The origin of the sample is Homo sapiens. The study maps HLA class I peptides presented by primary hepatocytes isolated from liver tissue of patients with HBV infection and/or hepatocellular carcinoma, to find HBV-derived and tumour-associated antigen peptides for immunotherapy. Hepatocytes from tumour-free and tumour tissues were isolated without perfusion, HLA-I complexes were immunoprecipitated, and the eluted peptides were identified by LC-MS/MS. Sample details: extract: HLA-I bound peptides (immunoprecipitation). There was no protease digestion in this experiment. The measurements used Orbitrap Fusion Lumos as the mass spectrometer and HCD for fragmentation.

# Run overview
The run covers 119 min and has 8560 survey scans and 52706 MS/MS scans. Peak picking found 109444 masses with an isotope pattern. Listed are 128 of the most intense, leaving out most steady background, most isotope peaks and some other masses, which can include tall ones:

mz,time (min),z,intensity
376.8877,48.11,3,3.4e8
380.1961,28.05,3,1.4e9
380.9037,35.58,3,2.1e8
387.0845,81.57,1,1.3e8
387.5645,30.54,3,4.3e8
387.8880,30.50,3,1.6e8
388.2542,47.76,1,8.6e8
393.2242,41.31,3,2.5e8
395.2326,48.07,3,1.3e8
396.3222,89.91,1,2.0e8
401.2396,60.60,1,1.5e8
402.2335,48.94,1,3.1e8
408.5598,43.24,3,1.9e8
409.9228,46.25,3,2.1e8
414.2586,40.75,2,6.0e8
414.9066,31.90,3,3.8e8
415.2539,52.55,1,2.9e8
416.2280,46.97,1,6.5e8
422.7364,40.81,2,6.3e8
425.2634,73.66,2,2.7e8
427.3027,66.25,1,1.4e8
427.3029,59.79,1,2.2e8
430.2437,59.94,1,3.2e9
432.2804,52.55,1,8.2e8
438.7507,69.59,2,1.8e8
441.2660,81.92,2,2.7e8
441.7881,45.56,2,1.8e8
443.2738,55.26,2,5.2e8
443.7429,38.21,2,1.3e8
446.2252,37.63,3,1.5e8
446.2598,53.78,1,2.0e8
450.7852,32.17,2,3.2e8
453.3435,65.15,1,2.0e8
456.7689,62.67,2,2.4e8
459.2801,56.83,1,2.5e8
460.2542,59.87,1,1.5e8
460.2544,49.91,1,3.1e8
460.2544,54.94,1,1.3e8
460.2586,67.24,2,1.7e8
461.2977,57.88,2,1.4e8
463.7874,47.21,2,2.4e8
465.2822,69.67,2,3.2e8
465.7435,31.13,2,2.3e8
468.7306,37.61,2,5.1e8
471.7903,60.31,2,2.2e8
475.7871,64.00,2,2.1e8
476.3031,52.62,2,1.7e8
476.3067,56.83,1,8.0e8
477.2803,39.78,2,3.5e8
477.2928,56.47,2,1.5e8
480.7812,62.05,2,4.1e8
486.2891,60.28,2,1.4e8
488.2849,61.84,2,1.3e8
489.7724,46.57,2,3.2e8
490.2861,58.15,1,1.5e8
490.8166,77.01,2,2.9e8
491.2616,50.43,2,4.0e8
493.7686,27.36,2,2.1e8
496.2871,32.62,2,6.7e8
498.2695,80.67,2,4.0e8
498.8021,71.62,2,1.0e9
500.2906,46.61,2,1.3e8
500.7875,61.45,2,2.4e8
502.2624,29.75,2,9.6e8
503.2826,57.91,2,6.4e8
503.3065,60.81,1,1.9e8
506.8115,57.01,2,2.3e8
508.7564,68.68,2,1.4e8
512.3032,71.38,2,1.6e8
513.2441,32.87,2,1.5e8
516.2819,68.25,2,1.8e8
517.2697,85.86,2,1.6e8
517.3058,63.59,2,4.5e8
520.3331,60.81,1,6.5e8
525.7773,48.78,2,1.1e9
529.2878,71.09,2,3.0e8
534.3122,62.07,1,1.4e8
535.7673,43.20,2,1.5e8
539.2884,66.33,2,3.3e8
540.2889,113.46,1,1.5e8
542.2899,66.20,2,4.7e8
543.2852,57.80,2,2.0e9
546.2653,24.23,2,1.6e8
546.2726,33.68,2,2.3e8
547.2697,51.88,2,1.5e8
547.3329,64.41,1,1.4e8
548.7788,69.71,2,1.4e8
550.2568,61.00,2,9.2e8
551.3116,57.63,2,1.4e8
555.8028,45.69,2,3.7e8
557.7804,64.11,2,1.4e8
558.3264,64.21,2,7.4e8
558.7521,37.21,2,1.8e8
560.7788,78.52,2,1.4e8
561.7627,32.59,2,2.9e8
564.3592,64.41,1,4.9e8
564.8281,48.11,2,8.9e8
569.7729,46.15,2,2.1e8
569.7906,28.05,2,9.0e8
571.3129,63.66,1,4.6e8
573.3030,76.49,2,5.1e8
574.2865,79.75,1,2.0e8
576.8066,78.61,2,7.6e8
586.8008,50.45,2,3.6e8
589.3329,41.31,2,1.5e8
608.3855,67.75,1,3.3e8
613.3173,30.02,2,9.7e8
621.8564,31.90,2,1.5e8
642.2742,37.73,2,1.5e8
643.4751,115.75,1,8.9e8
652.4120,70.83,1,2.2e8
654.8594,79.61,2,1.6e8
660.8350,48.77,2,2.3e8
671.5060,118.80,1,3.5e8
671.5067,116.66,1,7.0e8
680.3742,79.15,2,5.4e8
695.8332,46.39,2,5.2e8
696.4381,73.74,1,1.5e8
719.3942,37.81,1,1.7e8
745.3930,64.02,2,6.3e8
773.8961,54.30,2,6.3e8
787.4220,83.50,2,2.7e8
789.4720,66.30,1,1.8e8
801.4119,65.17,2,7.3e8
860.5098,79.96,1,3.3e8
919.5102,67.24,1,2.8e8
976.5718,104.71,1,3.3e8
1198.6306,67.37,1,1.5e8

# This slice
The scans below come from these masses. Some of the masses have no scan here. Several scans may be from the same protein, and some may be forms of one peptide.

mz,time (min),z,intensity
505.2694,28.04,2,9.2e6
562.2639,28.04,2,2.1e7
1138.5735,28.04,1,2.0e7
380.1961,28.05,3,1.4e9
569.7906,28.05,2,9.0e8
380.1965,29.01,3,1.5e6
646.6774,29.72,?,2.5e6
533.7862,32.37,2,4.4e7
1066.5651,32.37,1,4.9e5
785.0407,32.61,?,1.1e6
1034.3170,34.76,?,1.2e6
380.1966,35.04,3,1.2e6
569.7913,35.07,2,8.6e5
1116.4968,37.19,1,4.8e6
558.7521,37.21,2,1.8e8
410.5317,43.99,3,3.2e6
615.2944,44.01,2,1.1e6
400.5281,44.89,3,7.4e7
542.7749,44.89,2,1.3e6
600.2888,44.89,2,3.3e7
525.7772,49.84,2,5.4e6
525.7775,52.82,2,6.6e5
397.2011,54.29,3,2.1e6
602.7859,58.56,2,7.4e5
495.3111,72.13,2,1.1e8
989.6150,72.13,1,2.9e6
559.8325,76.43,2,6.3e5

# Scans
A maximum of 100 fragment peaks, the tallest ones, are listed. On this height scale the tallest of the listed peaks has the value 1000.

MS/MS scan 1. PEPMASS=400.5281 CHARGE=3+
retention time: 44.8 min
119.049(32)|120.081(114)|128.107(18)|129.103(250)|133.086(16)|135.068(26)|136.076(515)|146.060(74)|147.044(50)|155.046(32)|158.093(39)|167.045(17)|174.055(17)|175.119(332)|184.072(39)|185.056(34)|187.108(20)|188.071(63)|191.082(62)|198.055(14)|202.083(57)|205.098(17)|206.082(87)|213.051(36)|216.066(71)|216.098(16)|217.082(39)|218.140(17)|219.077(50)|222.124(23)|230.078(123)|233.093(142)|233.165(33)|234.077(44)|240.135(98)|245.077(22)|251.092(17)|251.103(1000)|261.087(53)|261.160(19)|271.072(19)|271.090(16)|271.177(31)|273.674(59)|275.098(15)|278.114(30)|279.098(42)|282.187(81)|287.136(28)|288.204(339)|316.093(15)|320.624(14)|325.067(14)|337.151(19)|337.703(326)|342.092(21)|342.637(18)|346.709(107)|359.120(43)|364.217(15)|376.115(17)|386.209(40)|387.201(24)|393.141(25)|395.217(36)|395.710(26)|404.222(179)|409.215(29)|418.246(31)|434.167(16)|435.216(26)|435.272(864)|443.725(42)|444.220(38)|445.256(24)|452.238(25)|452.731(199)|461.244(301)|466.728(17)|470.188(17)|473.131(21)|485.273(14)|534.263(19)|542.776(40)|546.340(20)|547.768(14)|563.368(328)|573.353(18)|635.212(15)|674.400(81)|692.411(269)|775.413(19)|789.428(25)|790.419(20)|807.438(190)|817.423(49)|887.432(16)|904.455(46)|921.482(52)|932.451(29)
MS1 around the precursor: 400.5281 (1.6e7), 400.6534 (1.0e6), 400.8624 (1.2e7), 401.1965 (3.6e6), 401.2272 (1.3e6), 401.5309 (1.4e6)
Proposed peptide: DYNDEKFLR
Confidence: 99%
Protein: Cytochrome P450 2E1 (CYP2E1, P05181)
Identified fragments:
175.119	y1
288.204	y2
435.272	y3
218.140	y3^2
563.368	y4
282.187	y4^2
692.411	y5
346.709	y5^2
807.438	y6
404.222	y6^2
921.482	y7
461.244	y7^2
542.776	y8^2
279.098	b2
393.141	b3
158.093	y1-NH3
271.177	y2-NH3
418.246	y3-NH3
546.340	y4-NH3
273.674	y4-NH3^2
674.400	y5-H2O
337.703	y5-H2O^2
789.428	y6-H2O
790.419	y6-NH3
395.217	y6-H2O^2
395.710	y6-NH3^2
904.455	y7-NH3
452.238	y7-H2O^2
452.731	y7-NH3^2
534.263	y8-NH3^2
261.087	b2-H2O
376.115	b3-NH3
251.103	a2
202.083	internal-ND-CO
217.082	internal-DE-CO
230.078	internal-ND
233.165	internal-FL-CO
245.077	internal-DE
261.160	internal-FL
278.114	internal-YN
359.120	internal-NDE
120.081	imm. F
136.076	imm. Y

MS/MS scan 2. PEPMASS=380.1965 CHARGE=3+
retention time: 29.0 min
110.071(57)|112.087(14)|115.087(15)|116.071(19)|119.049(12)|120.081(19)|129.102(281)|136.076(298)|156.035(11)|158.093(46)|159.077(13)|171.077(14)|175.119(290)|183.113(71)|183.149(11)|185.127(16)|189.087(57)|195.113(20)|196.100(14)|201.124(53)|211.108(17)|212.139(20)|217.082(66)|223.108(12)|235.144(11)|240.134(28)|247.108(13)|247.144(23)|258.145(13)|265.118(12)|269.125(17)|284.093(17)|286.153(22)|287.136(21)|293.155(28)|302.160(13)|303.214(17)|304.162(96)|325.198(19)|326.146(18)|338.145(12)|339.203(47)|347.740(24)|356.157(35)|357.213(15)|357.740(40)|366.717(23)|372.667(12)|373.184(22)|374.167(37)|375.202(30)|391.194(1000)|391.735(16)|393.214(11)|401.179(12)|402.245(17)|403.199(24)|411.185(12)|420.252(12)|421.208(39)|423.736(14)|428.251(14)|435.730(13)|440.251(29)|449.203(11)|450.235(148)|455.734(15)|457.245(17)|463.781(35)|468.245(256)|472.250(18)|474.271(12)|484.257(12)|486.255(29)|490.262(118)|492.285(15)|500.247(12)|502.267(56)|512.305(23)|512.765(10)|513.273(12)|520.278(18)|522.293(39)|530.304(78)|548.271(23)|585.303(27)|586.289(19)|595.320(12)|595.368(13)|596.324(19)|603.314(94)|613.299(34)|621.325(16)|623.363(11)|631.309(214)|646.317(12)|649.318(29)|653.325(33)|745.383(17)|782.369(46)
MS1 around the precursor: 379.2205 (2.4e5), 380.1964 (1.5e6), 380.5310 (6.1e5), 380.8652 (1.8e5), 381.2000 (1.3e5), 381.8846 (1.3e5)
Proposed peptide: EVKEYVSER
Confidence: 99%
Protein: Cytochrome P450 2E1 (CYP2E1, P05181)
Identified fragments:
175.119	y1
304.162	y2
391.194	y3
196.100	y3^2
490.262	y4
653.325	y5
782.369	y6
455.734	y7^2
357.213	b3
486.255	b4
649.318	b5
158.093	y1-NH3
286.153	y2-H2O
287.136	y2-NH3
373.184	y3-H2O
374.167	y3-NH3
472.250	y4-H2O
211.108	b2-H2O
339.203	b3-H2O
468.245	b4-H2O
631.309	b5-H2O
201.124	a2
621.325	a5
189.087	internal-SE-CO
217.082	internal-SE
240.134	internal-KE-H2O
258.145	internal-KE
403.199	internal-KEY-H2O
421.208	internal-KEY
520.278	internal-VKEY
112.087	imm. R-NH3
136.076	imm. Y

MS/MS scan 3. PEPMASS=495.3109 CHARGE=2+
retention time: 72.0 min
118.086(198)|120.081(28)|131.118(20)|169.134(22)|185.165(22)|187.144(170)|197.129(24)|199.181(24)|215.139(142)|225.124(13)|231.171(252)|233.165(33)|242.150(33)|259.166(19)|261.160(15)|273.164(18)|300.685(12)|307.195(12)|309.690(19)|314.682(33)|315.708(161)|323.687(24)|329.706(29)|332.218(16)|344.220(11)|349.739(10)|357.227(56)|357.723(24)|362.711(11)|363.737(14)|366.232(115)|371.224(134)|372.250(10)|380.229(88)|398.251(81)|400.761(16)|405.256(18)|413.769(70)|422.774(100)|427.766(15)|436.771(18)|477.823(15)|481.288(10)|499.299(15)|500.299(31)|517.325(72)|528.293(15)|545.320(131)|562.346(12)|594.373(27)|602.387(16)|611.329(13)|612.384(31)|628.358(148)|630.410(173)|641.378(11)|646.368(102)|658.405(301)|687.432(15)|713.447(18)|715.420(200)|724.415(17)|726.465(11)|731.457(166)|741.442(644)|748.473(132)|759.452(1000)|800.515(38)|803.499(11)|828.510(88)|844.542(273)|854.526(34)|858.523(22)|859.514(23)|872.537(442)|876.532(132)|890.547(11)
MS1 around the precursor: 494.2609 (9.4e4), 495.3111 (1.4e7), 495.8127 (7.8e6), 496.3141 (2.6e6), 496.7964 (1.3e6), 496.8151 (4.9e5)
Proposed peptide: IQRFITLV
Confidence: 99%
Protein: Cytochrome P450 2E1 (CYP2E1, P05181)
Identified fragments:
118.086	y1
231.171	y2
332.218	y3
748.473	y6
876.532	y7
242.150	b2
398.251	b3
545.320	b4
273.164	b4^2
658.405	b5
329.706	b5^2
759.452	b6
380.229	b6^2
872.537	b7
436.771	b7^2
858.523	y7-H2O
225.124	b2-NH3
528.293	b4-NH3
641.378	b5-NH3
741.442	b6-H2O
371.224	b6-H2O^2
854.526	b7-H2O
427.766	b7-H2O^2
517.325	a4
630.410	a5
731.457	a6
844.542	a7
187.144	internal-IT-CO
197.129	internal-IT-H2O
215.139	internal-IT
233.165	internal-FI-CO
261.160	internal-FI
120.081	imm. F

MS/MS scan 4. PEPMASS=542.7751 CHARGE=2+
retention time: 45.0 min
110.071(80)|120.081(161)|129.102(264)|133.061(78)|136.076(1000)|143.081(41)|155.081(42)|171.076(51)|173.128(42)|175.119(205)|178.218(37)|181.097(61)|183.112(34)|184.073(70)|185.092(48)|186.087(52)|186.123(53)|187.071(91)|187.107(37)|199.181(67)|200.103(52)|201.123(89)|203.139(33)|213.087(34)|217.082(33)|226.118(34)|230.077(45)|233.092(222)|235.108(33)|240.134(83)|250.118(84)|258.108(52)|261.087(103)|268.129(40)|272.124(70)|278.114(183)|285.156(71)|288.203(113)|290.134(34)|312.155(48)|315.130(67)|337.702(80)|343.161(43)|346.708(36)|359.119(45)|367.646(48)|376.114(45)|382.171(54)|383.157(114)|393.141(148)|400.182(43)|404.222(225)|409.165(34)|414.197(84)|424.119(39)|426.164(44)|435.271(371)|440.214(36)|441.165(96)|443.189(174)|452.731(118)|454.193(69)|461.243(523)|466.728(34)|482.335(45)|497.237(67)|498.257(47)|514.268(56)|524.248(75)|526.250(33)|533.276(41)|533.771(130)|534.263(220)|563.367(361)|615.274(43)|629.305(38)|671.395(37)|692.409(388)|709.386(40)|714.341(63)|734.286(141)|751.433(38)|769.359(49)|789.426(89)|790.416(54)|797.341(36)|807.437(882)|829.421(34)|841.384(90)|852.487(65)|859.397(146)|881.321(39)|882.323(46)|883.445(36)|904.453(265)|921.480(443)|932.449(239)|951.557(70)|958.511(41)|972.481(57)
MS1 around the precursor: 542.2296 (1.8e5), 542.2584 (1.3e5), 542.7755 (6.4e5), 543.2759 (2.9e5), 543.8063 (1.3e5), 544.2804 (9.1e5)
Relative to scan 1, this peptide measures about 115.03 Da lighter. Shared peaks include that scan's y3, y4, y5, y5^2, y6, y6^2, y7 and y7^2. Shifted by that mass: that scan's b3 to 278.114 (b2 here).
Proposed peptide: YNDEKFLR
Confidence: 99%
Protein: Cytochrome P450 2E1 (CYP2E1, P05181)
Identified fragments:
175.119	y1
288.203	y2
435.271	y3
563.367	y4
692.409	y5
346.708	y5^2
807.437	y6
404.222	y6^2
921.480	y7
461.243	y7^2
278.114	b2
393.141	b3
797.341	b6
337.702	y5-H2O^2
789.426	y6-H2O
790.416	y6-NH3
904.453	y7-NH3
452.731	y7-NH3^2
261.087	b2-NH3
376.114	b3-NH3
250.118	a2
533.771	precursor-H2O^2
534.263	precursor-NH3^2
230.077	internal-ND
359.119	internal-NDE
120.081	imm. F
136.076	imm. Y

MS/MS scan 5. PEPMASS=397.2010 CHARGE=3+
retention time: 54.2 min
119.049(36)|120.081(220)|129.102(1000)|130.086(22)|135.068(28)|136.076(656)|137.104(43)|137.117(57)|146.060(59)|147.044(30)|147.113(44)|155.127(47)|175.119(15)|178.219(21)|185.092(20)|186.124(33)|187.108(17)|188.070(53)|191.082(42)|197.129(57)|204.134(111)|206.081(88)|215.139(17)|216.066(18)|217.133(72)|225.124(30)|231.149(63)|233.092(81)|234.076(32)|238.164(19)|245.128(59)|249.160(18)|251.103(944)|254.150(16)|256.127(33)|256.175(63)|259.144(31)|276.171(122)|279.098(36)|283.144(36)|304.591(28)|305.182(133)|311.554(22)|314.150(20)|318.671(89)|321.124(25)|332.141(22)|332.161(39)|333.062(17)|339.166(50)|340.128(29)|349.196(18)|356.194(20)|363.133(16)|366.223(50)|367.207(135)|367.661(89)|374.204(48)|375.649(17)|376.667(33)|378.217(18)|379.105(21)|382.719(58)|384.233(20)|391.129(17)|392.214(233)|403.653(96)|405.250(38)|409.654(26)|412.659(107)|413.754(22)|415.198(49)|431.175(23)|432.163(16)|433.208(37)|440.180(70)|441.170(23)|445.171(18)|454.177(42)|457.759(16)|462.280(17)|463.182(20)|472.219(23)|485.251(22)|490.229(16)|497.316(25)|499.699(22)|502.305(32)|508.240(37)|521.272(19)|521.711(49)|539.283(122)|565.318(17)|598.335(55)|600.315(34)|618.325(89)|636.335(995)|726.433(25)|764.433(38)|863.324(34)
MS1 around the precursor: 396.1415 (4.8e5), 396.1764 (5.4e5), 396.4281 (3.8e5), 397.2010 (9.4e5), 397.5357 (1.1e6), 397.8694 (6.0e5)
Proposed peptide: DYFKPFSTGK
Confidence: 99%
Protein: Cytochrome P450 2E1 (CYP2E1, P05181)
Identified fragments:
147.113	y1
204.134	y2
305.182	y3
392.214	y4
539.283	y5
636.335	y6
318.671	y6^2
764.433	y7
382.719	y7^2
279.098	b2
129.102	y1-H2O
130.086	y1-NH3
186.124	y2-H2O
187.108	y2-NH3
374.204	y4-H2O
521.272	y5-H2O
618.325	y6-H2O
251.103	a2
217.133	internal-PF-CO
245.128	internal-PF
276.171	internal-FK
314.150	internal-PFS-H2O
332.161	internal-PFS
433.208	internal-PFST
490.229	internal-PFSTG
120.081	imm. F
136.076	imm. Y

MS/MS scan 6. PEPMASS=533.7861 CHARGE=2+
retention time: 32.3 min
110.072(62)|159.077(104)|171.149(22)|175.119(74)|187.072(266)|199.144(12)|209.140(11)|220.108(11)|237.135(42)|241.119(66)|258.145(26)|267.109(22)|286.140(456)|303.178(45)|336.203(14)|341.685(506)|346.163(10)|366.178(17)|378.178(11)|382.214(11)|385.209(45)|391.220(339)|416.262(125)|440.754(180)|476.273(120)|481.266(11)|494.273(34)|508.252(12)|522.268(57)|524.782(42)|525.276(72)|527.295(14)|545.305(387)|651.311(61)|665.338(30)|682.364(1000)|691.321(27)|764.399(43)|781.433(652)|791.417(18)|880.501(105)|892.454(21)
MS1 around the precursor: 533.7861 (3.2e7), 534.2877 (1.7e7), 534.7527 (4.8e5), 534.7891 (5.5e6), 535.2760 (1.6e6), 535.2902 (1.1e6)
Proposed peptide: DAVVHEIQR
Confidence: 99%
Protein: Cytochrome P450 2E1 (CYP2E1, P05181) (or a close relative)
Identified fragments:
175.119	y1
303.178	y2
416.262	y3
545.305	y4
682.364	y5
341.685	y5^2
781.433	y6
391.220	y6^2
880.501	y7
440.754	y7^2
476.273	y8^2
187.072	b2
286.140	b3
385.209	b4
522.268	b5
651.311	b6
764.399	b7
892.454	b8
527.295	y4-H2O
665.338	y5-NH3
382.214	y6-H2O^2
159.077	a2
258.145	a3
494.273	a5
524.782	precursor-H2O^2
525.276	precursor-NH3^2
171.149	internal-VV-CO
199.144	internal-VV
209.140	internal-VH-CO
237.135	internal-VH
267.109	internal-HE
336.203	internal-VVH
366.178	internal-VHE
508.252	internal-HEIQ
110.072	imm. H

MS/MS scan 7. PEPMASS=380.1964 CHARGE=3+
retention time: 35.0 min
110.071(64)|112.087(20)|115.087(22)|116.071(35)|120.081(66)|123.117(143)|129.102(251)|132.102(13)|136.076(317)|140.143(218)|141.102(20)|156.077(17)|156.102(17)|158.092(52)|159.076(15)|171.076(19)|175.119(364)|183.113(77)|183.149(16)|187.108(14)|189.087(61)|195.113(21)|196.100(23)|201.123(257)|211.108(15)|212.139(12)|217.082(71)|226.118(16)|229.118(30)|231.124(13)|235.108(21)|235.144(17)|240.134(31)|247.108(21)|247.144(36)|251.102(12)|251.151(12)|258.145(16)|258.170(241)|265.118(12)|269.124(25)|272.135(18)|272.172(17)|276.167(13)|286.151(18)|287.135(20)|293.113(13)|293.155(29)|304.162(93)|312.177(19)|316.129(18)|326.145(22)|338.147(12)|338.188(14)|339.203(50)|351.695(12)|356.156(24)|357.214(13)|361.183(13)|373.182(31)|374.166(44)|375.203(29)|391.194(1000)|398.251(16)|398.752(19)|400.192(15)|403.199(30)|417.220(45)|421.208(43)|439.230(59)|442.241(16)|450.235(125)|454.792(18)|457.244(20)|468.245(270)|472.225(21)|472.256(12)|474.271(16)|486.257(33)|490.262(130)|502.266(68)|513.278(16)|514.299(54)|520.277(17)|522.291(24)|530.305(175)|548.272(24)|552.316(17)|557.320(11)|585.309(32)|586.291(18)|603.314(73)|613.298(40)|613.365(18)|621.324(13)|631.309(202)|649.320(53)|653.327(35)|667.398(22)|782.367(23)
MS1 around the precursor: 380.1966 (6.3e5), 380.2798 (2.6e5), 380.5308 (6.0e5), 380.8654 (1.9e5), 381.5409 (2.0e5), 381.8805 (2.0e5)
Same precursor as scan 2, but 6 min later. Recurring here: that scan's b5, y1, y2, y3, y3^2, y4, y5 and y6.
Proposed peptide: EVKEYVSER
Confidence: 99%
Protein: Cytochrome P450 2E1 (CYP2E1, P05181)
Identified fragments:
175.119	y1
304.162	y2
391.194	y3
196.100	y3^2
490.262	y4
653.327	y5
782.367	y6
229.118	b2
357.214	b3
486.257	b4
649.320	b5
158.092	y1-NH3
286.151	y2-H2O
287.135	y2-NH3
373.182	y3-H2O
374.166	y3-NH3
472.256	y4-H2O
211.108	b2-H2O
339.203	b3-H2O
468.245	b4-H2O
631.309	b5-H2O
201.123	a2
621.324	a5
187.108	internal-VS
189.087	internal-SE-CO
217.082	internal-SE
240.134	internal-KE-H2O
258.145	internal-KE
265.118	internal-EY-CO
293.113	internal-EY
403.199	internal-KEY-H2O
421.208	internal-KEY
520.277	internal-VKEY
112.087	imm. R-NH3
136.076	imm. Y

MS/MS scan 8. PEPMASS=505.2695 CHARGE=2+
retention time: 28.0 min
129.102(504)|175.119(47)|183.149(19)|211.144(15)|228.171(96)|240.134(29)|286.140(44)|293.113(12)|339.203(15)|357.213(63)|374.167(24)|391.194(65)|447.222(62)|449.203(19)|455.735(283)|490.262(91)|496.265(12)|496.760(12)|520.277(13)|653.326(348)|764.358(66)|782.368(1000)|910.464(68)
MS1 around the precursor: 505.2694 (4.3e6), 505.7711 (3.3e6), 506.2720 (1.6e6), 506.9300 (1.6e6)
Against scan 7, the neutral mass is about 129.04 Da lighter. The peaks in common include scan 7's y1, y3, y4, y5 and y6. Shifted by that mass: scan 7's b3 to 228.171 (b2 here), b4 to 357.213 (b3 here), b5 to 520.277 (b4 here).
Proposed peptide: VKEYVSER
Confidence: 99%
Protein: Cytochrome P450 2E1 (CYP2E1, P05181)
Identified fragments:
175.119	y1
391.194	y3
490.262	y4
653.326	y5
782.368	y6
910.464	y7
455.735	y7^2
228.171	b2
357.213	b3
520.277	b4
374.167	y3-NH3
764.358	y6-H2O
447.222	y7-NH3^2
211.144	b2-NH3
339.203	b3-H2O
496.265	precursor-H2O^2
496.760	precursor-NH3^2
293.113	internal-EY

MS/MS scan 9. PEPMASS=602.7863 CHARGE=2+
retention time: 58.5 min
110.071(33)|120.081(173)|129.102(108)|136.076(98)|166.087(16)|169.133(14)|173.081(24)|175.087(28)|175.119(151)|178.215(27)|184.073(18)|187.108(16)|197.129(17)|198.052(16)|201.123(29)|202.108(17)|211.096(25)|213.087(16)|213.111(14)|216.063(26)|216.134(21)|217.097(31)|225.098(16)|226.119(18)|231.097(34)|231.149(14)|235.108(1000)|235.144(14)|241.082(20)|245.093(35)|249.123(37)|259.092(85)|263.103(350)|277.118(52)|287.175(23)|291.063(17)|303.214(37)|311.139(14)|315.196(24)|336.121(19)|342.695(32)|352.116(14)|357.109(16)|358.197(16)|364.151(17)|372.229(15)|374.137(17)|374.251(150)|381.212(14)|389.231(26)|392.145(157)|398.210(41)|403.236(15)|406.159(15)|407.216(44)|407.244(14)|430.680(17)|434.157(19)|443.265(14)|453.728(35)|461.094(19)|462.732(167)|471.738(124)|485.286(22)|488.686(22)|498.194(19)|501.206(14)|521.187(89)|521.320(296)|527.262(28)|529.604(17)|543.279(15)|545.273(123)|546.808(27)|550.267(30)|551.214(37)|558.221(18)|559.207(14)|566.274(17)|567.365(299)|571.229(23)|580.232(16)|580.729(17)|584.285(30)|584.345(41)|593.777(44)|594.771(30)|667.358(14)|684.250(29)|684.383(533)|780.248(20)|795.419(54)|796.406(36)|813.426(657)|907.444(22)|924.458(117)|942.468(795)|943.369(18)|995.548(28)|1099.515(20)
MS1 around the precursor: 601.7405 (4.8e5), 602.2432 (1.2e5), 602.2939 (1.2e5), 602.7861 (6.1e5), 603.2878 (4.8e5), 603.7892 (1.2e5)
Proposed peptide: DFEEYFAKR
Confidence: 99%
Protein: Zinc finger E-box-binding homeobox 2 (ZEB2, O60315)
Identified fragments:
175.119	y1
303.214	y2
374.251	y3
521.320	y4
684.383	y5
342.695	y5^2
813.426	y6
407.216	y6^2
942.468	y7
471.738	y7^2
545.273	y8^2
263.103	b2
392.145	b3
521.187	b4
684.250	b5
667.358	y5-NH3
795.419	y6-H2O
796.406	y6-NH3
398.210	y6-H2O^2
924.458	y7-H2O
462.732	y7-H2O^2
245.093	b2-H2O
374.137	b3-H2O
235.108	a2
364.151	a3
593.777	precursor-H2O^2
231.097	internal-EE-CO
241.082	internal-EE-H2O
249.123	internal-FE-CO
259.092	internal-EE
277.118	internal-FE
311.139	internal-YF
406.159	internal-FEE
120.081	imm. F
136.076	imm. Y

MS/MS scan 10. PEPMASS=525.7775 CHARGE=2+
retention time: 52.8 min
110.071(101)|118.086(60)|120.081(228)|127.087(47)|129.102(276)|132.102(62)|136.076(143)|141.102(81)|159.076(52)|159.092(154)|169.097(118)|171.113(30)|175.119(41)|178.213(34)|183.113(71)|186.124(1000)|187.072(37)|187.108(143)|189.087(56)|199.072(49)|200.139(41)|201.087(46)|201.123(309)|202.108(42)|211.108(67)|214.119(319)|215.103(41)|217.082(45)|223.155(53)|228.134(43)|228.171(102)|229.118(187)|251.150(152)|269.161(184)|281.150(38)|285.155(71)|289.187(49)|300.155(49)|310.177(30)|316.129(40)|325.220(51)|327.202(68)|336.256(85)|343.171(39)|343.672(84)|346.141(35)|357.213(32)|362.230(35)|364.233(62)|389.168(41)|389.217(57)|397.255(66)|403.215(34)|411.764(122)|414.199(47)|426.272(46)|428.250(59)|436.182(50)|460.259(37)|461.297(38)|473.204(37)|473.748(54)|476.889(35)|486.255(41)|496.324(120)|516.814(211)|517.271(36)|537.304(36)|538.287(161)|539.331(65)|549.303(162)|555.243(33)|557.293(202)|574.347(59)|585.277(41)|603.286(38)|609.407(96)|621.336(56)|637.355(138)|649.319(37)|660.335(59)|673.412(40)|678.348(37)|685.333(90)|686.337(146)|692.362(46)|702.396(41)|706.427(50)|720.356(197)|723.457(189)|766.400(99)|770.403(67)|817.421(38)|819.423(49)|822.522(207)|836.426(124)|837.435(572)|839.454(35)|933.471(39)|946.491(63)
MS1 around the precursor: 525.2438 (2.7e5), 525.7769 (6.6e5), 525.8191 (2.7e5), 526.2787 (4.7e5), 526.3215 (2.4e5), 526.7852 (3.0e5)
Proposed peptide: NVAEVKEYV
Confidence: 99%
Protein: Cytochrome P450 2E1 (CYP2E1, P05181)
Identified fragments:
118.086	y1
281.150	y2
538.287	y4
637.355	y5
766.400	y6
837.435	y7
214.119	b2
285.155	b3
414.199	b4
770.403	b7
933.471	b8
310.177	y5-H2O^2
819.423	y7-H2O
186.124	a2
300.155	internal-VAE
357.213	internal-EVK
428.250	internal-AEVK
486.255	internal-EVKE
136.076	imm. Y
Likely co-fragmented peptide: EVVNIVKHL/2 at m/z 525.82, with y1 132.102, b2 229.118, y2 269.161, y3 397.255, y4 496.324, y5 609.407, y6 723.457, y7 822.522

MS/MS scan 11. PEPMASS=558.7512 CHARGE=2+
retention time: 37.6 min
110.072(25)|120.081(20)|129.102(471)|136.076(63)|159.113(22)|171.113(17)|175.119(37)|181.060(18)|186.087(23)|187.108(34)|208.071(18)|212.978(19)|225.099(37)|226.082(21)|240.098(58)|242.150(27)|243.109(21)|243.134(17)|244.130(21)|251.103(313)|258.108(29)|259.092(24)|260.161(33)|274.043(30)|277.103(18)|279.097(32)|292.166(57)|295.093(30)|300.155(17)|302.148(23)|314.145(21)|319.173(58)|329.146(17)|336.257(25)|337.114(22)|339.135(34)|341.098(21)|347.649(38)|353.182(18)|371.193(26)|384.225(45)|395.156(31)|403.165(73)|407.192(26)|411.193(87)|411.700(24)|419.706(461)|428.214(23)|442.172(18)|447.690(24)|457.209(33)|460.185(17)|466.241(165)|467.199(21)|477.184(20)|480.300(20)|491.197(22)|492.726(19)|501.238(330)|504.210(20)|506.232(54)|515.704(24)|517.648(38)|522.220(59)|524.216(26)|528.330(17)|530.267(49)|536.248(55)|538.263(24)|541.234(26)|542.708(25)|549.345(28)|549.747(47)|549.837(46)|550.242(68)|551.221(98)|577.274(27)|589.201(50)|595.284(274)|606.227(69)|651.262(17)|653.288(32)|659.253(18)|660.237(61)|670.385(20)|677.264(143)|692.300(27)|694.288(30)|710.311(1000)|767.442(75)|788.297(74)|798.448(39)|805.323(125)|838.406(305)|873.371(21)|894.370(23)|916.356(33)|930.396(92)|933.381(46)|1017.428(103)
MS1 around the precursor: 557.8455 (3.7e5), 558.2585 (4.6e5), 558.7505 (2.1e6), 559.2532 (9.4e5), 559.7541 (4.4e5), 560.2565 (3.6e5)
Proposed peptide: DYKDEFSGR
Confidence: 99%
Protein: Cytochrome P450 2E1 (CYP2E1, P05181)
Identified fragments:
175.119	y1
319.173	y3
466.241	y4
595.284	y5
710.311	y6
838.406	y7
419.706	y7^2
501.238	y8^2
279.097	b2
407.192	b3
522.220	b4
651.262	b5
302.148	y3-NH3
577.274	y5-H2O
692.300	y6-H2O
411.193	y7-NH3^2
492.726	y8-NH3^2
504.210	b4-H2O
251.103	a2
549.747	precursor-H2O^2
550.242	precursor-NH3^2
244.130	internal-KD
292.166	internal-YK
120.081	imm. F
136.076	imm. Y

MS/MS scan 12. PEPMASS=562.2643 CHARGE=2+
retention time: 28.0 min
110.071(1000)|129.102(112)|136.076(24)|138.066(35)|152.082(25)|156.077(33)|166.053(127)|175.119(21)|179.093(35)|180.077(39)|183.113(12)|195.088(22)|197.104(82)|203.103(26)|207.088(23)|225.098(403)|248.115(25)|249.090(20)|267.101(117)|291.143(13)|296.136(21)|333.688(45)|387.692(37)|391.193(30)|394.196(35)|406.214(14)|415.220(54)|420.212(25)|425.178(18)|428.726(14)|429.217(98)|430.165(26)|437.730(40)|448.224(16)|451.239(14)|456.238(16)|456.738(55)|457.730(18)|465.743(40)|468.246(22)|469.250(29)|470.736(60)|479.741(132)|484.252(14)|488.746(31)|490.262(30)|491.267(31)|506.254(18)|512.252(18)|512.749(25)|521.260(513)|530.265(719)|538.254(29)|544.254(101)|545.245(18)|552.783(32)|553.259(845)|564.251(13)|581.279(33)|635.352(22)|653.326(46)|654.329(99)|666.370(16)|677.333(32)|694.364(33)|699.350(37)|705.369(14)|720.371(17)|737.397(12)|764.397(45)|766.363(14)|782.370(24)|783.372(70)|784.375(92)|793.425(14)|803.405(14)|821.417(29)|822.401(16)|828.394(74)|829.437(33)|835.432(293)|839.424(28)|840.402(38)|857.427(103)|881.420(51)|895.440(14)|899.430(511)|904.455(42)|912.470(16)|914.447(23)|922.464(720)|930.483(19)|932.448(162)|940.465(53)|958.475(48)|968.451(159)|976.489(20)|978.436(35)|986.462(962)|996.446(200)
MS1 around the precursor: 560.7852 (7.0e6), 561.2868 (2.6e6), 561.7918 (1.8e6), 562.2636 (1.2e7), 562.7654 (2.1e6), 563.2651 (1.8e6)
Proposed peptide: HSAERLYTM(ox)
Confidence: 99%
Protein: Cytochrome P450 2E1 (CYP2E1, P05181)
Identified fragments:
166.053	y1
267.101	y2
430.165	y3
699.350	y5
828.394	y6
899.430	y7
986.462	y8
225.098	b2
296.136	b3
425.178	b4
581.279	b5
291.143	b5^2
694.364	b6
857.427	b7
429.217	b7^2
958.475	b8
479.741	b8^2
203.103	y2-CH4SO
249.090	y2-H2O
635.352	y5-CH4SO
764.397	y6-CH4SO
835.432	y7-CH4SO
881.420	y7-H2O
922.464	y8-CH4SO
968.451	y8-H2O
207.088	b2-H2O
564.251	b5-NH3
677.333	b6-NH3
839.424	b7-H2O
840.402	b7-NH3
420.212	b7-H2O^2
940.465	b8-H2O
470.736	b8-H2O^2
197.104	a2
666.370	a6
829.437	a7
930.483	a8
530.265	precursor-CH4SO^2
553.259	precursor-H2O^2
110.071	imm. H
136.076	imm. Y

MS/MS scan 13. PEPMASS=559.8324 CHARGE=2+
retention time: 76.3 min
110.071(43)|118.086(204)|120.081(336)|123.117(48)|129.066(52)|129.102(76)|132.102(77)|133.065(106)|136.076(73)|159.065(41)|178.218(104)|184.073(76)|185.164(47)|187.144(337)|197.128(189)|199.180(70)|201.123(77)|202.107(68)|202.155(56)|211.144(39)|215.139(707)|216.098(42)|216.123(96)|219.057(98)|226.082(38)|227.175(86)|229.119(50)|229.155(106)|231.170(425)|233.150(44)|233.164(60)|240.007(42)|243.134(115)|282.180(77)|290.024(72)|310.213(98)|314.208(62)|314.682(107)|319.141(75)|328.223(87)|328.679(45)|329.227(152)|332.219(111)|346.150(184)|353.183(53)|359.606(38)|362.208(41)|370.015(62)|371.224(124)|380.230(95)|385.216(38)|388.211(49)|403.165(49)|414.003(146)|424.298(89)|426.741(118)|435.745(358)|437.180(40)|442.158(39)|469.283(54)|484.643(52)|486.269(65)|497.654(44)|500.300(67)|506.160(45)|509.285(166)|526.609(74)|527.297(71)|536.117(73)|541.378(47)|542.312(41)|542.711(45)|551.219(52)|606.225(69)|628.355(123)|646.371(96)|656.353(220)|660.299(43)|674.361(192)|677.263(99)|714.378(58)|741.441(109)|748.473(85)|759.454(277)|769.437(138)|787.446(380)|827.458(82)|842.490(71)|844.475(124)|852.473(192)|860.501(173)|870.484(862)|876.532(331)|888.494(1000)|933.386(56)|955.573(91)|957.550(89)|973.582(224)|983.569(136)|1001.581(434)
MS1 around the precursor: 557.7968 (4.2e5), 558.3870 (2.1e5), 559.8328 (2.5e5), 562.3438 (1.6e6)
Relative to scan 3, the neutral mass is about 129.04 Da heavier. Recurring here: scan 3's y1, y2, y3, y6 and y7. Shifted by that mass: scan 3's b3 to 527.297 (b4 here), b4 to 674.361 (b5 here), b5 to 787.446 (b6 here), b6 to 888.494 (b7 here), b7 to 1001.581 (b8 here).
Proposed peptide: EIQRFITLV
Confidence: 99%
Protein: Cytochrome P450 2E1 (CYP2E1, P05181)
Identified fragments:
118.086	y1
231.170	y2
332.219	y3
748.473	y6
876.532	y7
243.134	b2
527.297	b4
674.361	b5
787.446	b6
888.494	b7
1001.581	b8
314.208	y3-H2O
353.183	b3-H2O
509.285	b4-H2O
656.353	b5-H2O
328.679	b5-H2O^2
769.437	b6-H2O
870.484	b7-H2O
435.745	b7-H2O^2
983.569	b8-H2O
215.139	a2
646.371	a5
759.454	a6
860.501	a7
973.582	a8
310.213	internal-ITL-H2O
328.223	internal-ITL
362.208	internal-FIT
120.081	imm. F

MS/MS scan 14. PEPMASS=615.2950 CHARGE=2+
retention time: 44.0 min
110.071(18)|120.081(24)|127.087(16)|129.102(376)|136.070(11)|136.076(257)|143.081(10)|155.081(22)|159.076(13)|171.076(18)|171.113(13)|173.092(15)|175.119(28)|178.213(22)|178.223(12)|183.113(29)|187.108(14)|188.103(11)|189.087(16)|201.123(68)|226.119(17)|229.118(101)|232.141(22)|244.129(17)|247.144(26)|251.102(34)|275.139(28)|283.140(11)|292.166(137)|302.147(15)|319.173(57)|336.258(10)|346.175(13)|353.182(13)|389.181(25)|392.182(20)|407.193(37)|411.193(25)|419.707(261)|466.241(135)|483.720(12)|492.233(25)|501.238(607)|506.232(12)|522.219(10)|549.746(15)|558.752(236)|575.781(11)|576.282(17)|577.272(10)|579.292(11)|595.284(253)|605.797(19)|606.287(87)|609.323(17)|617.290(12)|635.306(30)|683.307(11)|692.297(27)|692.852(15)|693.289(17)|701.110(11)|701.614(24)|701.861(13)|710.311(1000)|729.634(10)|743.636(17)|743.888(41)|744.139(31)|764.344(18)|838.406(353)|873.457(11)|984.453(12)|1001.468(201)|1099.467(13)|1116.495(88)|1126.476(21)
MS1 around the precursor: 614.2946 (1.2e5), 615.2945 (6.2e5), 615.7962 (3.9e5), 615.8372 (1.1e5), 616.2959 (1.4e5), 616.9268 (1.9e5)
Relative to scan 11, the neutral mass is about 113.09 Da heavier. Recurring here: scan 11's y1, y3, y4, y5, y6, y7, y7^2 and y8^2. Moved by the same mass: that scan's b2 to 392.182 (b3 here), b4 to 635.306 (b5 here), b5 to 764.344 (b6 here).
Proposed peptide: LDYKDEFSGR
Confidence: 99%
Protein: Cytochrome P450 2E1 (CYP2E1, P05181)
Identified fragments:
175.119	y1
232.141	y2
319.173	y3
466.241	y4
595.284	y5
710.311	y6
838.406	y7
419.707	y7^2
1001.468	y8
501.238	y8^2
1116.495	y9
558.752	y9^2
229.118	b2
392.182	b3
635.306	b5
764.344	b6
302.147	y3-NH3
577.272	y5-H2O
692.297	y6-H2O
693.289	y6-NH3
411.193	y7-NH3^2
492.233	y8-H2O^2
1099.467	y9-NH3
549.746	y9-H2O^2
617.290	b5-H2O
201.123	a2
606.287	precursor-H2O^2
244.129	internal-KD
292.166	internal-YK
407.193	internal-DYK
522.219	internal-DYKD
120.081	imm. F
136.076	imm. Y

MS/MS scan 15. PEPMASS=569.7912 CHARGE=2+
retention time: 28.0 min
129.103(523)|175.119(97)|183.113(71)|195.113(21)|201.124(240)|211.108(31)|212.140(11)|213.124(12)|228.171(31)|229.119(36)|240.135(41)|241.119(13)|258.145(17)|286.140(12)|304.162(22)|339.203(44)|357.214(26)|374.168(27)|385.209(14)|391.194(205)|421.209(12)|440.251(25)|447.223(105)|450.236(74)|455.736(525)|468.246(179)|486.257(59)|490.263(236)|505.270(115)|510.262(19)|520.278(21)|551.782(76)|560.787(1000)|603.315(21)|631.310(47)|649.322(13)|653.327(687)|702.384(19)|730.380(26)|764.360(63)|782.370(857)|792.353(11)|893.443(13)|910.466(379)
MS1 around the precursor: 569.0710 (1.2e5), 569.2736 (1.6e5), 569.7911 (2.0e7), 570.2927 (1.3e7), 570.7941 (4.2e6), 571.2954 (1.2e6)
The same neutral mass as scan 2, at another charge. Recurring here: that scan's b5, y1, y2, y3, y4, y5, y6 and y7^2.
Proposed peptide: EVKEYVSER
Confidence: 99%
Protein: Cytochrome P450 2E1 (CYP2E1, P05181)
Identified fragments:
175.119	y1
304.162	y2
391.194	y3
490.263	y4
653.327	y5
782.370	y6
910.466	y7
455.736	y7^2
505.270	y8^2
229.119	b2
357.214	b3
486.257	b4
649.322	b5
374.168	y3-NH3
764.360	y6-H2O
893.443	y7-NH3
447.223	y7-NH3^2
211.108	b2-H2O
339.203	b3-H2O
468.246	b4-H2O
631.310	b5-H2O
730.380	b6-H2O
201.124	a2
560.787	precursor-H2O^2
228.171	internal-VK
240.135	internal-KE-H2O
258.145	internal-KE
421.209	internal-KEY
520.278	internal-VKEY

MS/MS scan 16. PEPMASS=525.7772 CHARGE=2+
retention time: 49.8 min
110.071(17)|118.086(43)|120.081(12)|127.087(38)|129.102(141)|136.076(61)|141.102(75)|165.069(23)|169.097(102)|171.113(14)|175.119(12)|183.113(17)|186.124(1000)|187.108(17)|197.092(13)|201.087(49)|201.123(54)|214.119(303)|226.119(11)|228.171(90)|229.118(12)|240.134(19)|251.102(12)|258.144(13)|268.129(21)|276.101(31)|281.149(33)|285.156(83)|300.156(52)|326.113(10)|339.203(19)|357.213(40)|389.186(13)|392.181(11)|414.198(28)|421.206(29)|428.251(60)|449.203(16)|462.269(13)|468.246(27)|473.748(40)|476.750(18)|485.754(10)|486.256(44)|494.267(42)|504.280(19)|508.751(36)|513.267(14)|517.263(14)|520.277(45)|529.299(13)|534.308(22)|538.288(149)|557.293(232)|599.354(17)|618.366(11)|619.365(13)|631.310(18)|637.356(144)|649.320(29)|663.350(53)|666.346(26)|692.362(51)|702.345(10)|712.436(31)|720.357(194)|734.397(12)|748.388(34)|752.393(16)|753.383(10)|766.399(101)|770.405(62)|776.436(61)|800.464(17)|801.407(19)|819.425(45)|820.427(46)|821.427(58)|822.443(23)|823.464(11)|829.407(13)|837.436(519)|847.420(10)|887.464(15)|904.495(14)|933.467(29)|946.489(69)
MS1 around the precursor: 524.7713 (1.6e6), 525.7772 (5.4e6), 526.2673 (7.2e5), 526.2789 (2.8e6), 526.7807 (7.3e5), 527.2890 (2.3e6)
Same precursor as scan 10, but 3 min earlier. The peaks in common include that scan's b7, b8, y1, y2, y4, y5, y6 and y7.
Proposed peptide: NVAEVKEYV
Confidence: 99%
Protein: Cytochrome P450 2E1 (CYP2E1, P05181)
Identified fragments:
118.086	y1
281.149	y2
538.288	y4
637.356	y5
766.399	y6
837.436	y7
214.119	b2
285.156	b3
414.198	b4
513.267	b5
770.405	b7
933.467	b8
392.181	y3-H2O
520.277	y4-H2O
748.388	y6-H2O
819.425	y7-H2O
197.092	b2-NH3
268.129	b3-NH3
752.393	b7-H2O
753.383	b7-NH3
186.124	a2
517.263	precursor-NH3^2
171.113	internal-VA
201.087	internal-AE
201.123	internal-EV-CO
228.171	internal-VK
229.118	internal-EV
240.134	internal-KE-H2O
258.144	internal-KE
300.156	internal-VAE
339.203	internal-EVK-H2O
357.213	internal-EVK
421.206	internal-KEY
428.251	internal-AEVK
486.256	internal-EVKE
136.076	imm. Y
820.427	y7-H2O+i

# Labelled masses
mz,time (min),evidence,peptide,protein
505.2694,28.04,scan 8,VKEYVSER,CYP2E1
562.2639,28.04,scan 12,HSAERLYTM(ox),CYP2E1
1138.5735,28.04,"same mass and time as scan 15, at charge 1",EVKEYVSER,CYP2E1
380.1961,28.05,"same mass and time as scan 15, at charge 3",EVKEYVSER,CYP2E1
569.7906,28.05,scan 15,EVKEYVSER,CYP2E1
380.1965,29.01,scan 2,EVKEYVSER,CYP2E1
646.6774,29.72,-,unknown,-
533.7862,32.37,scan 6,DAVVHEIQR,CYP2E1 (or a close relative)
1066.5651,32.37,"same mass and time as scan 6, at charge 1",DAVVHEIQR,CYP2E1 (or a close relative)
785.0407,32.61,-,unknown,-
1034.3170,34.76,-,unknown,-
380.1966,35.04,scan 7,EVKEYVSER,CYP2E1
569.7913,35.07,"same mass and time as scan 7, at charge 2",EVKEYVSER,CYP2E1
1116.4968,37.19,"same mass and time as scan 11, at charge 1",DYKDEFSGR,CYP2E1
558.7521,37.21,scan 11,DYKDEFSGR,CYP2E1
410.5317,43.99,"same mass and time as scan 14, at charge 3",LDYKDEFSGR,CYP2E1
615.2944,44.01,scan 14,LDYKDEFSGR,CYP2E1
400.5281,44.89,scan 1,DYNDEKFLR,CYP2E1
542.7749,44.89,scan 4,YNDEKFLR,CYP2E1
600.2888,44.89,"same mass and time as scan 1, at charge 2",DYNDEKFLR,CYP2E1
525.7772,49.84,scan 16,NVAEVKEYV,CYP2E1
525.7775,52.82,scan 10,NVAEVKEYV,CYP2E1
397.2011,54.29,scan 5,DYFKPFSTGK,CYP2E1
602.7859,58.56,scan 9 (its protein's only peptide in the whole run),DFEEYFAKR,ZEB2 (rests on one peptide)
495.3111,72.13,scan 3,IQRFITLV,CYP2E1
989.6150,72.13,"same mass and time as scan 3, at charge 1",IQRFITLV,CYP2E1
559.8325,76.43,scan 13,EIQRFITLV,CYP2E1

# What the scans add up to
- Scans 1, 2, 3, 4, 5, 6, 7, 8, 10, 11, 12, 13, 14, 15 and 16: 12 peptides of Cytochrome P450 2E1 (CYP2E1, P05181). These scans cover residues 91-100, 190-198, 238-249, 278-286, 351-364 and 425-434 of its 493 residues. 1 of the peptides could also come from a close relative.